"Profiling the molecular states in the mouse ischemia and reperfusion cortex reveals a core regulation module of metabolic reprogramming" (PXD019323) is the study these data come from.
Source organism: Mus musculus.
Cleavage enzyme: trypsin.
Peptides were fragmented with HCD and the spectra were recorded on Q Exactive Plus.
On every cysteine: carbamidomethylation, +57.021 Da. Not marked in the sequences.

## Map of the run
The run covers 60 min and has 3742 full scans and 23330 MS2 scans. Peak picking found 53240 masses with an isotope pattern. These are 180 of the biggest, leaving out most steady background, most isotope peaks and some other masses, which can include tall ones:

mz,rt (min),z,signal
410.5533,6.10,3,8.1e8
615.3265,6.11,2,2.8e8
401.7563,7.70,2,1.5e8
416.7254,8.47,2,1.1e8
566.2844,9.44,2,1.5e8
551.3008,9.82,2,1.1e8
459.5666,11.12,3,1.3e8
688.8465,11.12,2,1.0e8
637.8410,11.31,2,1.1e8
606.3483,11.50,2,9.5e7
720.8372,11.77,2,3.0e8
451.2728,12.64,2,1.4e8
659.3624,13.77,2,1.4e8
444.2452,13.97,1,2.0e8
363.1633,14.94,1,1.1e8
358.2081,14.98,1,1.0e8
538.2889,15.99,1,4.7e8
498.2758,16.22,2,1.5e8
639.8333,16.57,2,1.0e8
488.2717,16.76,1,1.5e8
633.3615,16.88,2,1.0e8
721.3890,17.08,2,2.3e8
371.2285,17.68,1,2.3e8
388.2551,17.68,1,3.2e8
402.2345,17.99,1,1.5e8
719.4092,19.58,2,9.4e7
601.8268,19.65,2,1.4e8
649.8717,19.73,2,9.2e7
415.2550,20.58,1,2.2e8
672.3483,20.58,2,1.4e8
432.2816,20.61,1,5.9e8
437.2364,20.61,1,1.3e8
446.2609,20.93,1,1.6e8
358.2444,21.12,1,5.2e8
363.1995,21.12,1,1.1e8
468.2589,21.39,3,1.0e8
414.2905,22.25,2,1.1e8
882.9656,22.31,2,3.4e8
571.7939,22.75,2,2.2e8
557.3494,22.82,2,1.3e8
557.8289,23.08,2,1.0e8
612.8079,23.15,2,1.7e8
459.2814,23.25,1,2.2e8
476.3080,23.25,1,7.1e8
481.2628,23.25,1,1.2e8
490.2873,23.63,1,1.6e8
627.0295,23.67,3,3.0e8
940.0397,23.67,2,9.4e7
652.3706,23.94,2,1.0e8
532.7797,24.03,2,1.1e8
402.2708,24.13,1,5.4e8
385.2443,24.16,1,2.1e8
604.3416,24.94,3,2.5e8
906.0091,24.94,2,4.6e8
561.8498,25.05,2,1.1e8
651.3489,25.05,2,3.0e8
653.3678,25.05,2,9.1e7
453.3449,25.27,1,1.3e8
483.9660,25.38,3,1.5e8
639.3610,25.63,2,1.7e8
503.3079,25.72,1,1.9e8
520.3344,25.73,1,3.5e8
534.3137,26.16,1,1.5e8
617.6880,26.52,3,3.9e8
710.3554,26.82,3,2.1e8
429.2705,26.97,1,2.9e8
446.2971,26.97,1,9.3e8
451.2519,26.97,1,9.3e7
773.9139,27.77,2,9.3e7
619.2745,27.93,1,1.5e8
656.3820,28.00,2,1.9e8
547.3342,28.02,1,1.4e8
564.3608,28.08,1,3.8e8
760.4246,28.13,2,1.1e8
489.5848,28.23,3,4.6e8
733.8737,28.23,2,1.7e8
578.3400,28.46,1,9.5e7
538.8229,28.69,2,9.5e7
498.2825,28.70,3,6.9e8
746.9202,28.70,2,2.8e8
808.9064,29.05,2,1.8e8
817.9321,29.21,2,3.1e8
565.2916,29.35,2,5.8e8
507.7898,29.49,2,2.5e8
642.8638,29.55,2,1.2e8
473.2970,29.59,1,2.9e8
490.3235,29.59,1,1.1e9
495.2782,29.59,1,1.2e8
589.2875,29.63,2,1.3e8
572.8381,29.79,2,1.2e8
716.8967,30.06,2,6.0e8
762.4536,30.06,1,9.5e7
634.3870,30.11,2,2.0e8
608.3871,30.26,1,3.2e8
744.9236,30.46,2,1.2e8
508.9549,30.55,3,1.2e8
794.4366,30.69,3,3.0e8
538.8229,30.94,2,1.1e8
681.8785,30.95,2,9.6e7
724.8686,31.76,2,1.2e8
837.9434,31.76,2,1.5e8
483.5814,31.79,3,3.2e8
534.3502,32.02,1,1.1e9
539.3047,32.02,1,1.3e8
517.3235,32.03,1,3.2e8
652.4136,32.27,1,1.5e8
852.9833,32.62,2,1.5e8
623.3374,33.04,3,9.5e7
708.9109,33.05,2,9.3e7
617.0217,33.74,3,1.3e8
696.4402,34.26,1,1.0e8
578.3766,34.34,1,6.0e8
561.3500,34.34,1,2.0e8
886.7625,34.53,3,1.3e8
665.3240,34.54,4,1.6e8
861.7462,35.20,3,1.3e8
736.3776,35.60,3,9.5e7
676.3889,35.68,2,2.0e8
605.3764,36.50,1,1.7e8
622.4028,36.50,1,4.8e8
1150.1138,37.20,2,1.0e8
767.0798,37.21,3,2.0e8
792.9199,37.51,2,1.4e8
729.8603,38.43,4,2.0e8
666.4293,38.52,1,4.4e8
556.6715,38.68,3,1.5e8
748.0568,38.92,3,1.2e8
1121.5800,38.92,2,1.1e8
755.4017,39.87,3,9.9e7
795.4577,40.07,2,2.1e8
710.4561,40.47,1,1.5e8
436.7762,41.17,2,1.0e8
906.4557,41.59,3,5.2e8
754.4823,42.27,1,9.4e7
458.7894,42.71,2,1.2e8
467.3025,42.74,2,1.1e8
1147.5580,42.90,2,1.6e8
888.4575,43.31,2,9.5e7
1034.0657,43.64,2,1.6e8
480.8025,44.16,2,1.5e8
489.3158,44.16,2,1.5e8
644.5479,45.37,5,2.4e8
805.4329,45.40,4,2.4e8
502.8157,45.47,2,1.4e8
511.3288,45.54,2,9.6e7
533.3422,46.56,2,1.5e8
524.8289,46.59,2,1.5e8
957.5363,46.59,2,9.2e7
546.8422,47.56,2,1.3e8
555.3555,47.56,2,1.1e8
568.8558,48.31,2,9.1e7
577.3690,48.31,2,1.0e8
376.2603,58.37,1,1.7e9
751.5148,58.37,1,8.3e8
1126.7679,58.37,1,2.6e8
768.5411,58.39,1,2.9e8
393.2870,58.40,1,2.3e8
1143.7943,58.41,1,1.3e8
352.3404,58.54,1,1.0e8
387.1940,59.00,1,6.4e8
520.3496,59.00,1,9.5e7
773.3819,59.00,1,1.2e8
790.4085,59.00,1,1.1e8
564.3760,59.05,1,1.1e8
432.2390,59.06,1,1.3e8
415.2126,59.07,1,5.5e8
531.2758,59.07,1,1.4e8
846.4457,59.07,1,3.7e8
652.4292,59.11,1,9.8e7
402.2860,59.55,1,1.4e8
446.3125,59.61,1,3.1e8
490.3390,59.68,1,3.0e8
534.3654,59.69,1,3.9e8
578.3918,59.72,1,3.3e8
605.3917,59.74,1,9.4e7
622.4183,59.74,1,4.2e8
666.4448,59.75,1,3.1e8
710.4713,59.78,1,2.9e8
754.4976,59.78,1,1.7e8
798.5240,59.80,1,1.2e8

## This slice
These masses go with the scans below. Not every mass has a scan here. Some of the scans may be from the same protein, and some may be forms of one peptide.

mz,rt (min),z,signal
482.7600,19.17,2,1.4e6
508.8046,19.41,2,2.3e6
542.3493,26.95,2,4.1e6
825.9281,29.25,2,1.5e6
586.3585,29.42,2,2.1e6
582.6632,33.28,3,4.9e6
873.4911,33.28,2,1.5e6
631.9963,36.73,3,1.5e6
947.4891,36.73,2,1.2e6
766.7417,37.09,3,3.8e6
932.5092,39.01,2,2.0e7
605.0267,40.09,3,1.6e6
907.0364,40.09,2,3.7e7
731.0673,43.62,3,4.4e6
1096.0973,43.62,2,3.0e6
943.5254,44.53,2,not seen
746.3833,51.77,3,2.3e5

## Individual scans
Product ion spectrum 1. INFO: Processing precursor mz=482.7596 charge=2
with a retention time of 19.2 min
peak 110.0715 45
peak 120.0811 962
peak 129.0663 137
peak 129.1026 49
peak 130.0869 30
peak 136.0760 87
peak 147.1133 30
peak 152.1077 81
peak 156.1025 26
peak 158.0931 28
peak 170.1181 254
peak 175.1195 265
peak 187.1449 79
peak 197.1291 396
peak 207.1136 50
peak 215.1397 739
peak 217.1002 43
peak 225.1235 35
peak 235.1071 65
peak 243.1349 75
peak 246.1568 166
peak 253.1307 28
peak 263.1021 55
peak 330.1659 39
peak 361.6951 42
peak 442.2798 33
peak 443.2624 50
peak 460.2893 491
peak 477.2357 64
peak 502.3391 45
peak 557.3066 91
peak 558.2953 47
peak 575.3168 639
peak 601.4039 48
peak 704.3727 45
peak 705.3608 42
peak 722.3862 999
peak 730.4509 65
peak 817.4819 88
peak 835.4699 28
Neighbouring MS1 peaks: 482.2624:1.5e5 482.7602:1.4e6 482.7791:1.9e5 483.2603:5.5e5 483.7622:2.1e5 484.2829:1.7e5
Annotated peaks: y1 +R at 175.1195 | y2 +A at 246.1568 | y3 +K(hib) at 460.2893 | y4 +D at 575.3168 | y5 +F at 722.3862 | y5++ at 361.6951 | y6 +I at 835.4699 | b2 +EI at 243.1349 | y1-NH3 at 158.0931 | y3-H2O at 442.2798 | y3-NH3 at 443.2624 | y4-H2O at 557.3066 | y4-NH3 at 558.2953 | y5-H2O at 704.3727 | y5-NH3 at 705.3608 | b2-H2O at 225.1235 | a2 at 215.1397 | int(FD-CO) at 235.1071 | int(FD) at 263.1021 | int(DK(hib)) at 330.1659 | int(FDK(hib)) at 477.2357 | F immonium at 120.0811
Plausible peptides:
* EIFDK(hib)AR, probability 90%
Protein: Transitional endoplasmic reticulum ATPase (Vcp, Q01853)

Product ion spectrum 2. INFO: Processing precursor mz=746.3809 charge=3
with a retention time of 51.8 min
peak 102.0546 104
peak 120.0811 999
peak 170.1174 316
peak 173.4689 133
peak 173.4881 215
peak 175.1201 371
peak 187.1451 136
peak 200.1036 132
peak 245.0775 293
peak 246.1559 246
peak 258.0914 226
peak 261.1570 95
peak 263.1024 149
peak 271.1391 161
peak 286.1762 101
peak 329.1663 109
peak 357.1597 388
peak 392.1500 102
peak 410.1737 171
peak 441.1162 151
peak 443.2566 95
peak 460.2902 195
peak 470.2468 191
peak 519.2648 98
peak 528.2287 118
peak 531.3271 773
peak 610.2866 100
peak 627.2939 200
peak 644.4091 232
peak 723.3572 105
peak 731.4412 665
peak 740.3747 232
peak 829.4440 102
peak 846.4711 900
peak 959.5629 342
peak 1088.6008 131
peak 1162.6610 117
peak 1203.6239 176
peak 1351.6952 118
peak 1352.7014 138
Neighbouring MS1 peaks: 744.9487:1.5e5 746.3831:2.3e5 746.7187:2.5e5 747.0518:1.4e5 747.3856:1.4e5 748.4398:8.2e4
Annotated peaks: y1 +R at 175.1201 | y2 +A at 246.1559 | y3 +K(hib) at 460.2902 | y4 +A at 531.3271 | y5 +I at 644.4091 | y6 +S at 731.4412 | y7 +D at 846.4711 | y8 +L at 959.5629 | y9 +E at 1088.6008 | y10 +D at 1203.6239 | b2 +QA at 200.1036 | b3 +A at 271.1391 | b5 +PC at 528.2287 | b6 +V at 627.2939 | b7 +L at 740.3747 | y3-NH3 at 443.2566 | y7-NH3 at 829.4440 | b7-NH3 at 723.3572 | int(DE) at 245.0775 | int(PC) at 258.0914 | int(FD) at 263.1024 | int(AK(hib)) at 286.1762 | int(PCV) at 357.1597 | int(FFD) at 410.1737 | int(PCVL) at 470.2468 | E immonium at 102.0546 | F immonium at 120.0811
Plausible peptides:
* QAAPCVLFFDELDSIAK(hib)AR, probability 90%
Protein: Transitional endoplasmic reticulum ATPase (Vcp, Q01853)

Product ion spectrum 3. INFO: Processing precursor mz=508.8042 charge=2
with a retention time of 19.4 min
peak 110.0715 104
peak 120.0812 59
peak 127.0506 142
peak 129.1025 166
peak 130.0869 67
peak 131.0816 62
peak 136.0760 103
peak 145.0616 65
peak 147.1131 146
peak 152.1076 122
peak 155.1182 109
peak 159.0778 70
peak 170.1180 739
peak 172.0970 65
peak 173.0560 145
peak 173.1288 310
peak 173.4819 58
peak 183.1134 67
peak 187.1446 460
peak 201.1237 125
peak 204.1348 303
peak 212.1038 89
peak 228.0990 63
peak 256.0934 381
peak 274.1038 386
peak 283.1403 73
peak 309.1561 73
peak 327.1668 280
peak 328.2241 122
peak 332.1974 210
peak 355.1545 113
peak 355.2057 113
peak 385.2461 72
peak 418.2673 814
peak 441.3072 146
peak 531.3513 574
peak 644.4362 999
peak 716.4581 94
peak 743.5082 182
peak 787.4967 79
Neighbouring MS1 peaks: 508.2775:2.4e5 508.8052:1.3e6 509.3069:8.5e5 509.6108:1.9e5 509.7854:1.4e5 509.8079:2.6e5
Annotated peaks: y1 +K at 147.1131 | y2 +G at 204.1348 | y3 +K(hib) at 418.2673 | y4 +L at 531.3513 | y5 +L at 644.4362 | y6 +V at 743.5082 | b2 +GD at 173.0560 | b3 +T at 274.1038 | y1-H2O at 129.1025 | y1-NH3 at 130.0869 | b3-H2O at 256.0934 | a2 at 145.0616 | int(TV-CO) at 173.1288 | int(TV-H2O) at 183.1134 | int(TV) at 201.1237 | int(LK(hib)) at 328.2241 | int(LK(hib)G) at 385.2461 | int(LLK(hib)) at 441.3072
Plausible peptides:
* GDTVLLK(hib)GK, probability 90%
Protein: Transitional endoplasmic reticulum ATPase (Vcp, Q01853)

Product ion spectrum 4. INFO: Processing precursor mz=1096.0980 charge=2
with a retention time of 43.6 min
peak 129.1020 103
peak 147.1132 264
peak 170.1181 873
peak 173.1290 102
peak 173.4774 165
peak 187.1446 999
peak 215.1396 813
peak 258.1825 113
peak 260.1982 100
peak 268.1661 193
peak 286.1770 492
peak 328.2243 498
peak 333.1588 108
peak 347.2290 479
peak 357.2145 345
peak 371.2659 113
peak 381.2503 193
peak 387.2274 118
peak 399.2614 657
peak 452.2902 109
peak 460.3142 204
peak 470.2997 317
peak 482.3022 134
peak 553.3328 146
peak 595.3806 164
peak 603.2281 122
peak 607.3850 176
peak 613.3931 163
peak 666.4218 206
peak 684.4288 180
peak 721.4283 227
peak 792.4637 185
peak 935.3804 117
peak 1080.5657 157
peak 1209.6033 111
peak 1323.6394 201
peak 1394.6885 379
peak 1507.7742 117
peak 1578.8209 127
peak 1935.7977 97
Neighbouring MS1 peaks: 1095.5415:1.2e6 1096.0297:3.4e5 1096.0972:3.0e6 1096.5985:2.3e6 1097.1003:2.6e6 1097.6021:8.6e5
Annotated peaks: y1 +K at 147.1132 | y2 +I at 260.1982 | y3 +S at 347.2290 | y4 +I at 460.3142 | y5 +F at 607.3850 | y6 +N at 721.4283 | y7 +A at 792.4637 | y9 +CQ at 1080.5657 | y10 +E at 1209.6033 | y11 +N at 1323.6394 | y12 +A at 1394.6885 | y13 +I at 1507.7742 | b2 +TL at 215.1396 | b3 +L at 328.2243 | b4 +A at 399.2614 | b5 +K(hib) at 613.3931 | b6 +A at 684.4288 | y1-H2O at 129.1020 | b4-H2O at 381.2503 | b5-H2O at 595.3806 | b6-H2O at 666.4218 | a2 at 187.1446 | a4 at 371.2659 | int(AK(hib)-CO) at 258.1825 | int(AK(hib)) at 286.1770 | int(ANF) at 333.1588 | int(AK(hib)A) at 357.2145 | int(LAK(hib)A) at 470.2997
Plausible peptides:
* TLLAK(hib)AIANECQANFISIK, probability 90%
Protein: Transitional endoplasmic reticulum ATPase (Vcp, Q01853)

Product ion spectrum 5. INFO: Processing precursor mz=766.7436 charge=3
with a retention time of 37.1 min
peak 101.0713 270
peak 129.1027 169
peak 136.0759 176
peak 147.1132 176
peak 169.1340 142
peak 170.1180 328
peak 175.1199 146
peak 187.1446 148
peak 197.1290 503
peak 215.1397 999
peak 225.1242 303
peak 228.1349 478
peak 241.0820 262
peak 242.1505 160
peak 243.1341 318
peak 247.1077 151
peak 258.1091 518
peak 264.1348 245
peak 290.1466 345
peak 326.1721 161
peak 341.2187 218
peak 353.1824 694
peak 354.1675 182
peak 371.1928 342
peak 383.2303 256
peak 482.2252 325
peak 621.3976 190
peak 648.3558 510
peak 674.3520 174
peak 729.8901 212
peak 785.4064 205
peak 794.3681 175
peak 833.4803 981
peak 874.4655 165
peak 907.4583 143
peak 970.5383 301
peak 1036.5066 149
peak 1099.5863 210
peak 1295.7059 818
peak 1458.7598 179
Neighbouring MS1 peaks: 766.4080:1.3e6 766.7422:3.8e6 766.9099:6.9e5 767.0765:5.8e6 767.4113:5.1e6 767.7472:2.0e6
Annotated peaks: y1 +K at 147.1132 | y4 +K(hib)FL at 621.3976 | y6 +PD at 833.4803 | y7 +H at 970.5383 | y8 +E at 1099.5863 | y10 +PV at 1295.7059 | y10++ at 648.3558 | y11 +Y at 1458.7598 | y11++ at 729.8901 | b2 +EL at 243.1341 | b3 +Q at 371.1928 | y1-H2O at 129.1027 | y12-NH3++ at 785.4064 | b2-H2O at 225.1242 | b3-H2O at 353.1824 | b3-NH3 at 354.1675 | b4-H2O at 482.2252 | a2 at 215.1397 | int(PV-CO) at 169.1340 | int(PV) at 197.1290 | int(VQ) at 228.1349 | int(LQ) at 242.1505 | int(QE) at 258.1091 | int(PVE) at 326.1721 | int(LVQ) at 341.2187 | Q immonium at 101.0713 | Y immonium at 136.0759
Plausible peptides:
* ELQELVQYPVEHPDK(hib)FLK, probability 90%
Protein: Transitional endoplasmic reticulum ATPase (Vcp, Q01853)

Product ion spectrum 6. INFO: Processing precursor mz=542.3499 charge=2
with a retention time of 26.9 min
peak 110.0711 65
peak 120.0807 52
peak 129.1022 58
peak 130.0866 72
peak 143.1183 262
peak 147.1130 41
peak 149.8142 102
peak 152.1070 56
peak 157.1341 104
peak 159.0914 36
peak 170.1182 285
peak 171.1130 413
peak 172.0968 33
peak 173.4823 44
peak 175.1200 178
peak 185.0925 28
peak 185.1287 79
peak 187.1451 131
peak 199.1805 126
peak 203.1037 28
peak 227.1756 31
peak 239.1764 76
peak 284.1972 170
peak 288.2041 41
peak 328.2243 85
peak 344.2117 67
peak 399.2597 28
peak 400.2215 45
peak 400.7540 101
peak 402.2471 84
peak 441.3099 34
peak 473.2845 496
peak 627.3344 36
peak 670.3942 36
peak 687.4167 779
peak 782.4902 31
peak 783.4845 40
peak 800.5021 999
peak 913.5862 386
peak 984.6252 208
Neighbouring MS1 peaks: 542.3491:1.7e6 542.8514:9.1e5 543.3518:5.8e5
Annotated peaks: y1 +R at 175.1200 | y2 +L at 288.2041 | y3 +N at 402.2471 | y4 +A at 473.2845 | y5 +K(hib) at 687.4167 | y5++ at 344.2117 | y6 +L at 800.5021 | y6++ at 400.7540 | y7 +I at 913.5862 | y8 +A at 984.6252 | b2 +VA at 171.1130 | b3 +I at 284.1972 | y5-NH3 at 670.3942 | a2 at 143.1183 | int(AI-CO) at 157.1341 | int(AI) at 185.1287 | int(IL-CO) at 199.1805 | int(IL) at 227.1756 | int(LK(hib)) at 328.2243 | int(LK(hib)A) at 399.2597 | int(K(hib)AN) at 400.2215 | int(ILK(hib)) at 441.3099
Plausible peptides:
* VAILK(hib)ANLR, probability 90%
Protein: Transitional endoplasmic reticulum ATPase (Vcp, Q01853)

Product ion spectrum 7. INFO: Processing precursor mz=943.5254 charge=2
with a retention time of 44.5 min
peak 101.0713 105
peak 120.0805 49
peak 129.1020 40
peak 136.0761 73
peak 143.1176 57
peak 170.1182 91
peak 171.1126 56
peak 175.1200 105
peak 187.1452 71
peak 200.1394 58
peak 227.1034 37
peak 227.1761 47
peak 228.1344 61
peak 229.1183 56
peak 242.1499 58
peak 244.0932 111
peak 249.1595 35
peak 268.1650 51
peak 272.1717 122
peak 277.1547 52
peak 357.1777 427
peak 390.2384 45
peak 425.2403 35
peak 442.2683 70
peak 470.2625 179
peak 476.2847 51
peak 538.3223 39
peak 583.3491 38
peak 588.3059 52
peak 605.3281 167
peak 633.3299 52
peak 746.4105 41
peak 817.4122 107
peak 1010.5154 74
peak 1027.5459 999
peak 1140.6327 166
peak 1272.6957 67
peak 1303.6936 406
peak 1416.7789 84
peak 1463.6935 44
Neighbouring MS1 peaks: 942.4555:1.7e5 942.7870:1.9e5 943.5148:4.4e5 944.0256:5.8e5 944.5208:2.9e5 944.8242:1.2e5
Annotated peaks: y1 +R at 175.1200 | y3 +K(hib)S at 476.2847 | y4 +E at 605.3281 | y6 +PD at 817.4122 | y8 +PL at 1027.5459 | y9 +I at 1140.6327 | y10 +Y at 1303.6936 | y11 +I at 1416.7789 | b2 +LD at 229.1183 | b3 +Q at 357.1777 | b4 +L at 470.2625 | b5 +I at 583.3491 | b6 +Y at 746.4105 | y4-NH3 at 588.3059 | y8-NH3 at 1010.5154 | a4 at 442.2683 | int(LI) at 227.1761 | int(QL) at 242.1499 | int(DQ) at 244.0932 | int(IY-CO) at 249.1595 | int(IY) at 277.1547 | int(LIY) at 390.2384 | Q immonium at 101.0713 | Y immonium at 136.0761
Plausible peptides:
* LDQLIYIPLPDEK(hib)SR, probability 90%
Protein: Transitional endoplasmic reticulum ATPase (Vcp, Q01853)

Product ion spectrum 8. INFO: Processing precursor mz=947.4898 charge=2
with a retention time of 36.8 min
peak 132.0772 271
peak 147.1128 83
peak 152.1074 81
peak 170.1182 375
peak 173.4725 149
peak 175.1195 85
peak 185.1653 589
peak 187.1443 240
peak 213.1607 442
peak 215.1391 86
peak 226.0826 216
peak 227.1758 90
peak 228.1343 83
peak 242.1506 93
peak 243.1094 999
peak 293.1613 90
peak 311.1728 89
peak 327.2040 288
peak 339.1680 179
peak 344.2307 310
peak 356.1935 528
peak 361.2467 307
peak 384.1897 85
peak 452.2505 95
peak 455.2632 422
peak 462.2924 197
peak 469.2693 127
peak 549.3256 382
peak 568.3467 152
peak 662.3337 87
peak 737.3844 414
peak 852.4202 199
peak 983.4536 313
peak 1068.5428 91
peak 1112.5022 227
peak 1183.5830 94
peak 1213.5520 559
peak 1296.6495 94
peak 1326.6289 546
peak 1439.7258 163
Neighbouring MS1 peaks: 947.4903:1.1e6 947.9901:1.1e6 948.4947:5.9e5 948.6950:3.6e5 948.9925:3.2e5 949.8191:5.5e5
Annotated peaks: y1 +K at 147.1128 | y2 +K(hib) at 361.2467 | y3 +T at 462.2924 | y4 +S at 549.3256 | y6 +GM at 737.3844 | y7 +D at 852.4202 | y8 +M at 983.4536 | y9 +E at 1112.5022 | y10 +T at 1213.5520 | y11 +L at 1326.6289 | y12 +I at 1439.7258 | b2 +VI at 213.1607 | b3 +N at 327.2040 | b4 +Q at 455.2632 | b5 +I at 568.3467 | a2 at 185.1653 | int(LT-CO) at 187.1443 | int(LT) at 215.1391 | int(IL) at 227.1758 | int(IN) at 228.1343 | int(QI) at 242.1506 | int(NQ) at 243.1094 | int(INQ) at 356.1935
Plausible peptides:
* VINQILTEMDGMSTK(hib)K, probability 90%
Protein: Transitional endoplasmic reticulum ATPase (Vcp, Q01853)

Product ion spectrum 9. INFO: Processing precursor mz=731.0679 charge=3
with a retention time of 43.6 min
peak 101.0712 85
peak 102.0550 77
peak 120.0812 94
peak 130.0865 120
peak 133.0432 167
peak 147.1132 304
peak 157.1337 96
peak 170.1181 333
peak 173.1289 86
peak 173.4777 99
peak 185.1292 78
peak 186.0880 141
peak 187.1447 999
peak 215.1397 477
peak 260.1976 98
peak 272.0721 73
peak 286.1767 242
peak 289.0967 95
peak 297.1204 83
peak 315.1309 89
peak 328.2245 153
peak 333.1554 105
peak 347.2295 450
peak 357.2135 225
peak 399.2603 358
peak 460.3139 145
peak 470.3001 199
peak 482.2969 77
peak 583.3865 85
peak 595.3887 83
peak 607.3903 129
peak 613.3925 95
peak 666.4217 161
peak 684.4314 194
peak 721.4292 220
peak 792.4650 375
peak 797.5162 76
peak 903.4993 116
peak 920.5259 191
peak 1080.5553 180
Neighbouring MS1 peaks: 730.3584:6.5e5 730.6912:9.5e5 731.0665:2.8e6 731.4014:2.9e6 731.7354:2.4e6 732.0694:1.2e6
The same neutral mass as scan 4, at another charge and at about the same time. The peaks in common include that scan's b6, y1, y2, y3, y4, y6, y7 and y9.
Annotated peaks: y1 +K at 147.1132 | y2 +I at 260.1976 | y3 +S at 347.2295 | y4 +I at 460.3139 | y6 +NF at 721.4292 | y7 +A at 792.4650 | y8 +Q at 920.5259 | y9 +C at 1080.5553 | b2 +TL at 215.1397 | b3 +L at 328.2245 | b4 +A at 399.2603 | b5 +K(hib) at 613.3925 | b6 +A at 684.4314 | b7 +I at 797.5162 | y1-NH3 at 130.0865 | y8-NH3 at 903.4993 | b5-H2O at 595.3887 | b6-H2O at 666.4217 | a2 at 187.1447 | int(LA-CO) at 157.1337 | int(LA) at 185.1292 | int(AN) at 186.0880 | int(AK(hib)) at 286.1767 | int(CQ) at 289.0967 | int(ANE-H2O) at 297.1204 | int(ANE) at 315.1309 | int(ANF) at 333.1554 | int(AK(hib)A) at 357.2135 | int(LAK(hib)A) at 470.3001 | Q immonium at 101.0712 | E immonium at 102.0550 | F immonium at 120.0812 | C(cam) immonium at 133.0432
Plausible peptides:
* TLLAK(hib)AIANECQANFISIK, probability 90%
Protein: Transitional endoplasmic reticulum ATPase (Vcp, Q01853)

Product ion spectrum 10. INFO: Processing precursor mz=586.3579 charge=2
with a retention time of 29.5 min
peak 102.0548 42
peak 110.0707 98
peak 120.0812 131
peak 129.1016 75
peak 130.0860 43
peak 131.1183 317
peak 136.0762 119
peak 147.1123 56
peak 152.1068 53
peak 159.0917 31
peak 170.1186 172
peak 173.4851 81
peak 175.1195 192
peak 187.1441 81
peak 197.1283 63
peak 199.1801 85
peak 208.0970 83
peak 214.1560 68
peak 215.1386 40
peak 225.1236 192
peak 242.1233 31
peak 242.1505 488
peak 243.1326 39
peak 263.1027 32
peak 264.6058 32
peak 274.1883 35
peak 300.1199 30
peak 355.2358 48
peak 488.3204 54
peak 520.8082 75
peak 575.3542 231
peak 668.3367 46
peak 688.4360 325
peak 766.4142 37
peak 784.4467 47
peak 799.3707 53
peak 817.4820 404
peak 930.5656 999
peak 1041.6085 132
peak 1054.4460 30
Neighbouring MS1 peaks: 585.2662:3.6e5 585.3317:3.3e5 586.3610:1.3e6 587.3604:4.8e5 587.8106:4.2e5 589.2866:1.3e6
Annotated peaks: y1 +R at 175.1195 | y2 +V at 274.1883 | y3 +K(hib) at 488.3204 | y4 +S at 575.3542 | y5 +L at 688.4360 | y6 +E at 817.4820 | y7 +L at 930.5656 | b2 +LQ at 242.1505 | b3 +L at 355.2358 | y8-H2O++ at 520.8082 | b2-NH3 at 225.1236 | a2 at 214.1560 | int(LE-CO) at 215.1386 | int(LE) at 243.1326 | E immonium at 102.0548
Plausible peptides:
* LQLELSK(hib)VR, probability 90%
Protein: Prelamin-A/C (Lmna, P48678)

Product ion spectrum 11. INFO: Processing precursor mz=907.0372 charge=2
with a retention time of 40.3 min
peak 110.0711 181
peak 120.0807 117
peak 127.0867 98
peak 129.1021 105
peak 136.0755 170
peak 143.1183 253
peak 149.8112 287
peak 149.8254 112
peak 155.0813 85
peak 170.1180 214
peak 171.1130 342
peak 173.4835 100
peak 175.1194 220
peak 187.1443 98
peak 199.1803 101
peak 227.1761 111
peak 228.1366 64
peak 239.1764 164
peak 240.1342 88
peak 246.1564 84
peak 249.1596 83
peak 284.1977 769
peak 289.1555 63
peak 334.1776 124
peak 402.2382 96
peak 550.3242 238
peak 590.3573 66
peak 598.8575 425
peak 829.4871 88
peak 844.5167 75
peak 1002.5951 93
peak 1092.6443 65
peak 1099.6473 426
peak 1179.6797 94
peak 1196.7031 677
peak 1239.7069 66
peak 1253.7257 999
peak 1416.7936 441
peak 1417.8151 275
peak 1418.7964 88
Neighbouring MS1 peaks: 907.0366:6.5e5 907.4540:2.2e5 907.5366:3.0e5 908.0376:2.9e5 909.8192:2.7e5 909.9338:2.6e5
Annotated peaks: y1 +R at 175.1194 | y2 +A at 246.1564 | y9 at 1002.5951 | y10 +P at 1099.6473 | y10++ at 550.3242 | y11 +P at 1196.7031 | y11++ at 598.8575 | y12 +G at 1253.7257 | y13 +Y at 1416.7936 | b2 +GI at 171.1130 | b3 +L at 284.1977 | y11-NH3 at 1179.6797 | a2 at 143.1183 | int(GP-CO) at 127.0867 | int(GP) at 155.0813 | int(IL-CO) at 199.1803 | int(IL) at 227.1761 | int(LYG) at 334.1776 | Y immonium at 136.0755
Plausible peptides:
* GILLYGPPGTGK(hib)TLIAR, probability 90%
Protein: Transitional endoplasmic reticulum ATPase (Vcp, Q01853)

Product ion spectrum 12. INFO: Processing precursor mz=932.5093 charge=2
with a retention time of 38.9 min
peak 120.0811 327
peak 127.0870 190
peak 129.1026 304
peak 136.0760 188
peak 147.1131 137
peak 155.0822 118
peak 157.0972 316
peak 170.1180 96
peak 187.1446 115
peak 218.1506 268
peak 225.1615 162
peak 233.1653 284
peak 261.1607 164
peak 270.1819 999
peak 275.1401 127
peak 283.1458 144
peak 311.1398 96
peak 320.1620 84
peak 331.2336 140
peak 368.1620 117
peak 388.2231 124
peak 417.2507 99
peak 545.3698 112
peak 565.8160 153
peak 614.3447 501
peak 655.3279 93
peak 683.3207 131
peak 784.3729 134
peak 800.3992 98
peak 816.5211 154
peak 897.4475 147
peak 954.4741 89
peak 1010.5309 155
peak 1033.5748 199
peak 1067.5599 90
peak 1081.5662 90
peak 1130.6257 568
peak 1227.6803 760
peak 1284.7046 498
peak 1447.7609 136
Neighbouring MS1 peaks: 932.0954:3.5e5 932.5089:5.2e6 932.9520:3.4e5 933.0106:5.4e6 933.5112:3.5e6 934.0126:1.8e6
Annotated peaks: y1 +K at 147.1131 | y2 +A at 218.1506 | y3 +L at 331.2336 | y5 +TL at 545.3698 | y7 +GK(hib) at 816.5211 | y9 +GC at 1033.5748 | y10 +P at 1130.6257 | y10++ at 565.8160 | y11 +P at 1227.6803 | y11++ at 614.3447 | y12 +G at 1284.7046 | y13 +Y at 1447.7609 | b2 +GV at 157.0972 | b3 +L at 270.1819 | b4 +F at 417.2507 | a2 at 129.1026 | int(GP-CO) at 127.0870 | int(GP) at 155.0822 | int(LF-CO) at 233.1653 | int(LF) at 261.1607 | int(FY-CO) at 283.1458 | int(FY) at 311.1398 | int(FYG) at 368.1620 | int(PPGCGK(hib)) at 683.3207 | F immonium at 120.0811 | Y immonium at 136.0760
Plausible peptides:
* GVLFYGPPGCGK(hib)TLLAK, probability 90%
Protein: Transitional endoplasmic reticulum ATPase (Vcp, Q01853)

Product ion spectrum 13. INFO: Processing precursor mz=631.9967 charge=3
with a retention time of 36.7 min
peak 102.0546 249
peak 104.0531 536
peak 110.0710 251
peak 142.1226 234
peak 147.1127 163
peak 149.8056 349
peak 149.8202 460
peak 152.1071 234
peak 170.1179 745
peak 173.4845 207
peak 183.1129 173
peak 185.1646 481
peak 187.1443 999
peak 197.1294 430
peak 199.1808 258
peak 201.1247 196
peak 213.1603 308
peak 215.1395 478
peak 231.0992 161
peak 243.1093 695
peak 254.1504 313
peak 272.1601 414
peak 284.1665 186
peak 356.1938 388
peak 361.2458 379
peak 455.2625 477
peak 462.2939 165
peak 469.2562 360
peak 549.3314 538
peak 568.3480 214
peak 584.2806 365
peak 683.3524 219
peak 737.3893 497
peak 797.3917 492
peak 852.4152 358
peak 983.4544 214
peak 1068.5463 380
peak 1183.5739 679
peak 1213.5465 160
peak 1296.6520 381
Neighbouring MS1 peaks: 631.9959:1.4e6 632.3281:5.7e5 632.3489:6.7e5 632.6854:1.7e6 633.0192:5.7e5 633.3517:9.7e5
Same neutral mass as scan 8, in a different charge state and at about the same time. Recurring here: that scan's y1, y2, y3, y4, y6, y7, y8 and y10.
Annotated peaks: y1 +K at 147.1127 | y2 +K(hib) at 361.2458 | y3 +T at 462.2939 | y4 +S at 549.3314 | y6 +GM at 737.3893 | y7 +D at 852.4152 | y8 +M at 983.4544 | y10 +TE at 1213.5465 | b2 +VI at 213.1603 | b4 +NQ at 455.2625 | b5 +I at 568.3480 | a2 at 185.1646 | int(INQ) at 356.1938 | E immonium at 102.0546 | M immonium at 104.0531
Plausible peptides:
* VINQILTEMDGMSTK(hib)K, probability 90%
Protein: Transitional endoplasmic reticulum ATPase (Vcp, Q01853)

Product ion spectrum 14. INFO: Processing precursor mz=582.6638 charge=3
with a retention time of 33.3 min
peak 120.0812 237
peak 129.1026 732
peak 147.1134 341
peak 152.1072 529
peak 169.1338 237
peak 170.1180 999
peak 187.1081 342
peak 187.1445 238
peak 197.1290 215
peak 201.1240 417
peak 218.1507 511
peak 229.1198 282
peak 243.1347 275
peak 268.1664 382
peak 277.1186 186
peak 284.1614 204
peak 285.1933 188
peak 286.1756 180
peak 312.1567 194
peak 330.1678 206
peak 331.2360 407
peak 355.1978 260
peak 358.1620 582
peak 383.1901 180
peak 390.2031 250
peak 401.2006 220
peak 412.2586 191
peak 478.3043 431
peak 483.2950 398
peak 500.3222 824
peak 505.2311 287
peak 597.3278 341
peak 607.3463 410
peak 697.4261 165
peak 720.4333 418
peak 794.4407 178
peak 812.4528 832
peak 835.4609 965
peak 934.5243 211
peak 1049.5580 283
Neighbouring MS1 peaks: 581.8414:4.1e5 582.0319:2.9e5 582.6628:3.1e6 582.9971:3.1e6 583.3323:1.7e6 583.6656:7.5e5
Annotated peaks: y1 +K at 147.1134 | y2 +A at 218.1507 | y3 +L at 331.2360 | y4 +F at 478.3043 | y5 +E at 607.3463 | y6 +L at 720.4333 | y7 +D at 835.4609 | y8 +V at 934.5243 | y9 +D at 1049.5580 | b4 at 412.2586 | b5 +A at 483.2950 | b6 +K(hib) at 697.4261 | b7 +D at 812.4528 | y1-H2O at 129.1026 | y2-NH3 at 201.1240 | b7-H2O at 794.4407 | a3 at 285.1933 | int(PV-CO) at 169.1338 | int(PV) at 197.1290 | int(DL) at 229.1198 | int(LE) at 243.1347 | int(PVA) at 268.1664 | int(EF) at 277.1186 | int(SPV) at 284.1614 | int(AK(hib)) at 286.1756 | int(K(hib)D) at 330.1678 | int(SPVA) at 355.1978 | int(DLE) at 358.1620 | int(LEF) at 390.2031 | int(DLEF) at 505.2311 | int(PVAK(hib)D) at 597.3278 | F immonium at 120.0812
Plausible peptides:
* KSPVAK(hib)DVDLEFLAK, probability 90%
Protein: Transitional endoplasmic reticulum ATPase (Vcp, Q01853)

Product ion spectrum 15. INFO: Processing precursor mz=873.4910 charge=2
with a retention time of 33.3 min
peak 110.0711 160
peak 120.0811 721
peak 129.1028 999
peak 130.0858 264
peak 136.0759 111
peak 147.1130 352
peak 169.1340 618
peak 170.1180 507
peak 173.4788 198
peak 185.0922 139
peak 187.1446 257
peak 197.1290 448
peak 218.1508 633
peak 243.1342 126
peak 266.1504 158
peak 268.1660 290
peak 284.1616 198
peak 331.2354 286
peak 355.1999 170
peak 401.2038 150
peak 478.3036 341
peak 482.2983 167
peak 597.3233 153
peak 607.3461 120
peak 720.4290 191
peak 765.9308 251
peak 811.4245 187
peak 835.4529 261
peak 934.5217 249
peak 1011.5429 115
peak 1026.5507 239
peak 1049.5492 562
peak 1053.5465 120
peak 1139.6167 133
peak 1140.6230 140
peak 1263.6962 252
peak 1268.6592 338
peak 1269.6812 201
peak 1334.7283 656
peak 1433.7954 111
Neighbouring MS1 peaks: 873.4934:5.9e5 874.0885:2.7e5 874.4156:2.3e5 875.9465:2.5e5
Same neutral mass as scan 14, at another charge and at about the same time. The peaks in common include that scan's y2, y3, y4, y5, y6, y7, y8 and y9.
Annotated peaks: y1 +K at 147.1130 | y2 +A at 218.1508 | y3 +L at 331.2354 | y4 +F at 478.3036 | y5 +E at 607.3461 | y6 +L at 720.4290 | y7 +D at 835.4529 | y8 +V at 934.5217 | y9 +D at 1049.5492 | y10 +K(hib) at 1263.6962 | y11 +A at 1334.7283 | y12 +V at 1433.7954 | y13++ +P at 765.9308 | b9 at 1026.5507 | b10 +L at 1139.6167 | b11 +E at 1268.6592 | y1-H2O at 129.1028 | y1-NH3 at 130.0858 | int(PV-CO) at 169.1340 | int(SP) at 185.0922 | int(PV) at 197.1290 | int(LE) at 243.1342 | int(SPV-H2O) at 266.1504 | int(PVA) at 268.1660 | int(SPV) at 284.1616 | int(SPVA) at 355.1999 | int(AK(hib)D) at 401.2038 | int(PVAK(hib)) at 482.2983 | int(PVAK(hib)D) at 597.3233 | F immonium at 120.0811 | b10 iso1 at 1140.6230
Plausible peptides:
* KSPVAK(hib)DVDLEFLAK, probability 90%
Protein: Transitional endoplasmic reticulum ATPase (Vcp, Q01853)

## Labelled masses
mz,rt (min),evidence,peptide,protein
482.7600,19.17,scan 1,EIFDK(hib)AR,Vcp
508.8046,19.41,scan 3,GDTVLLK(hib)GK,Vcp
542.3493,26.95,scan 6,VAILK(hib)ANLR,Vcp
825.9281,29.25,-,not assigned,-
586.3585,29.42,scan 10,LQLELSK(hib)VR,Lmna
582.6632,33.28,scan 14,KSPVAK(hib)DVDLEFLAK,Vcp
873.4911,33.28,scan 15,KSPVAK(hib)DVDLEFLAK,Vcp
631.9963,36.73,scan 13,VINQILTEMDGMSTK(hib)K,Vcp
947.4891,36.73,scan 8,VINQILTEMDGMSTK(hib)K,Vcp
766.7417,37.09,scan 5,ELQELVQYPVEHPDK(hib)FLK,Vcp
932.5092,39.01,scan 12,GVLFYGPPGCGK(hib)TLLAK,Vcp
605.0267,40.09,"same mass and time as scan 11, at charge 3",GILLYGPPGTGK(hib)TLIAR,Vcp
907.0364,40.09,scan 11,GILLYGPPGTGK(hib)TLIAR,Vcp
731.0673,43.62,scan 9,TLLAK(hib)AIANECQANFISIK,Vcp
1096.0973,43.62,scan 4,TLLAK(hib)AIANECQANFISIK,Vcp
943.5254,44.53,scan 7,LDQLIYIPLPDEK(hib)SR,Vcp
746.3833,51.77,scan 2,QAAPCVLFFDELDSIAK(hib)AR,Vcp

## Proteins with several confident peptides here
- Scans 1, 2, 3, 4, 5, 6, 7, 8, 9, 11, 12, 13, 14 and 15: 11 peptides of Transitional endoplasmic reticulum ATPase (Vcp, Q01853). These scans cover residues 54-62, 240-256, 488-505, 513-543, 561-586, 600-615 and 639-677 of its 806 residues.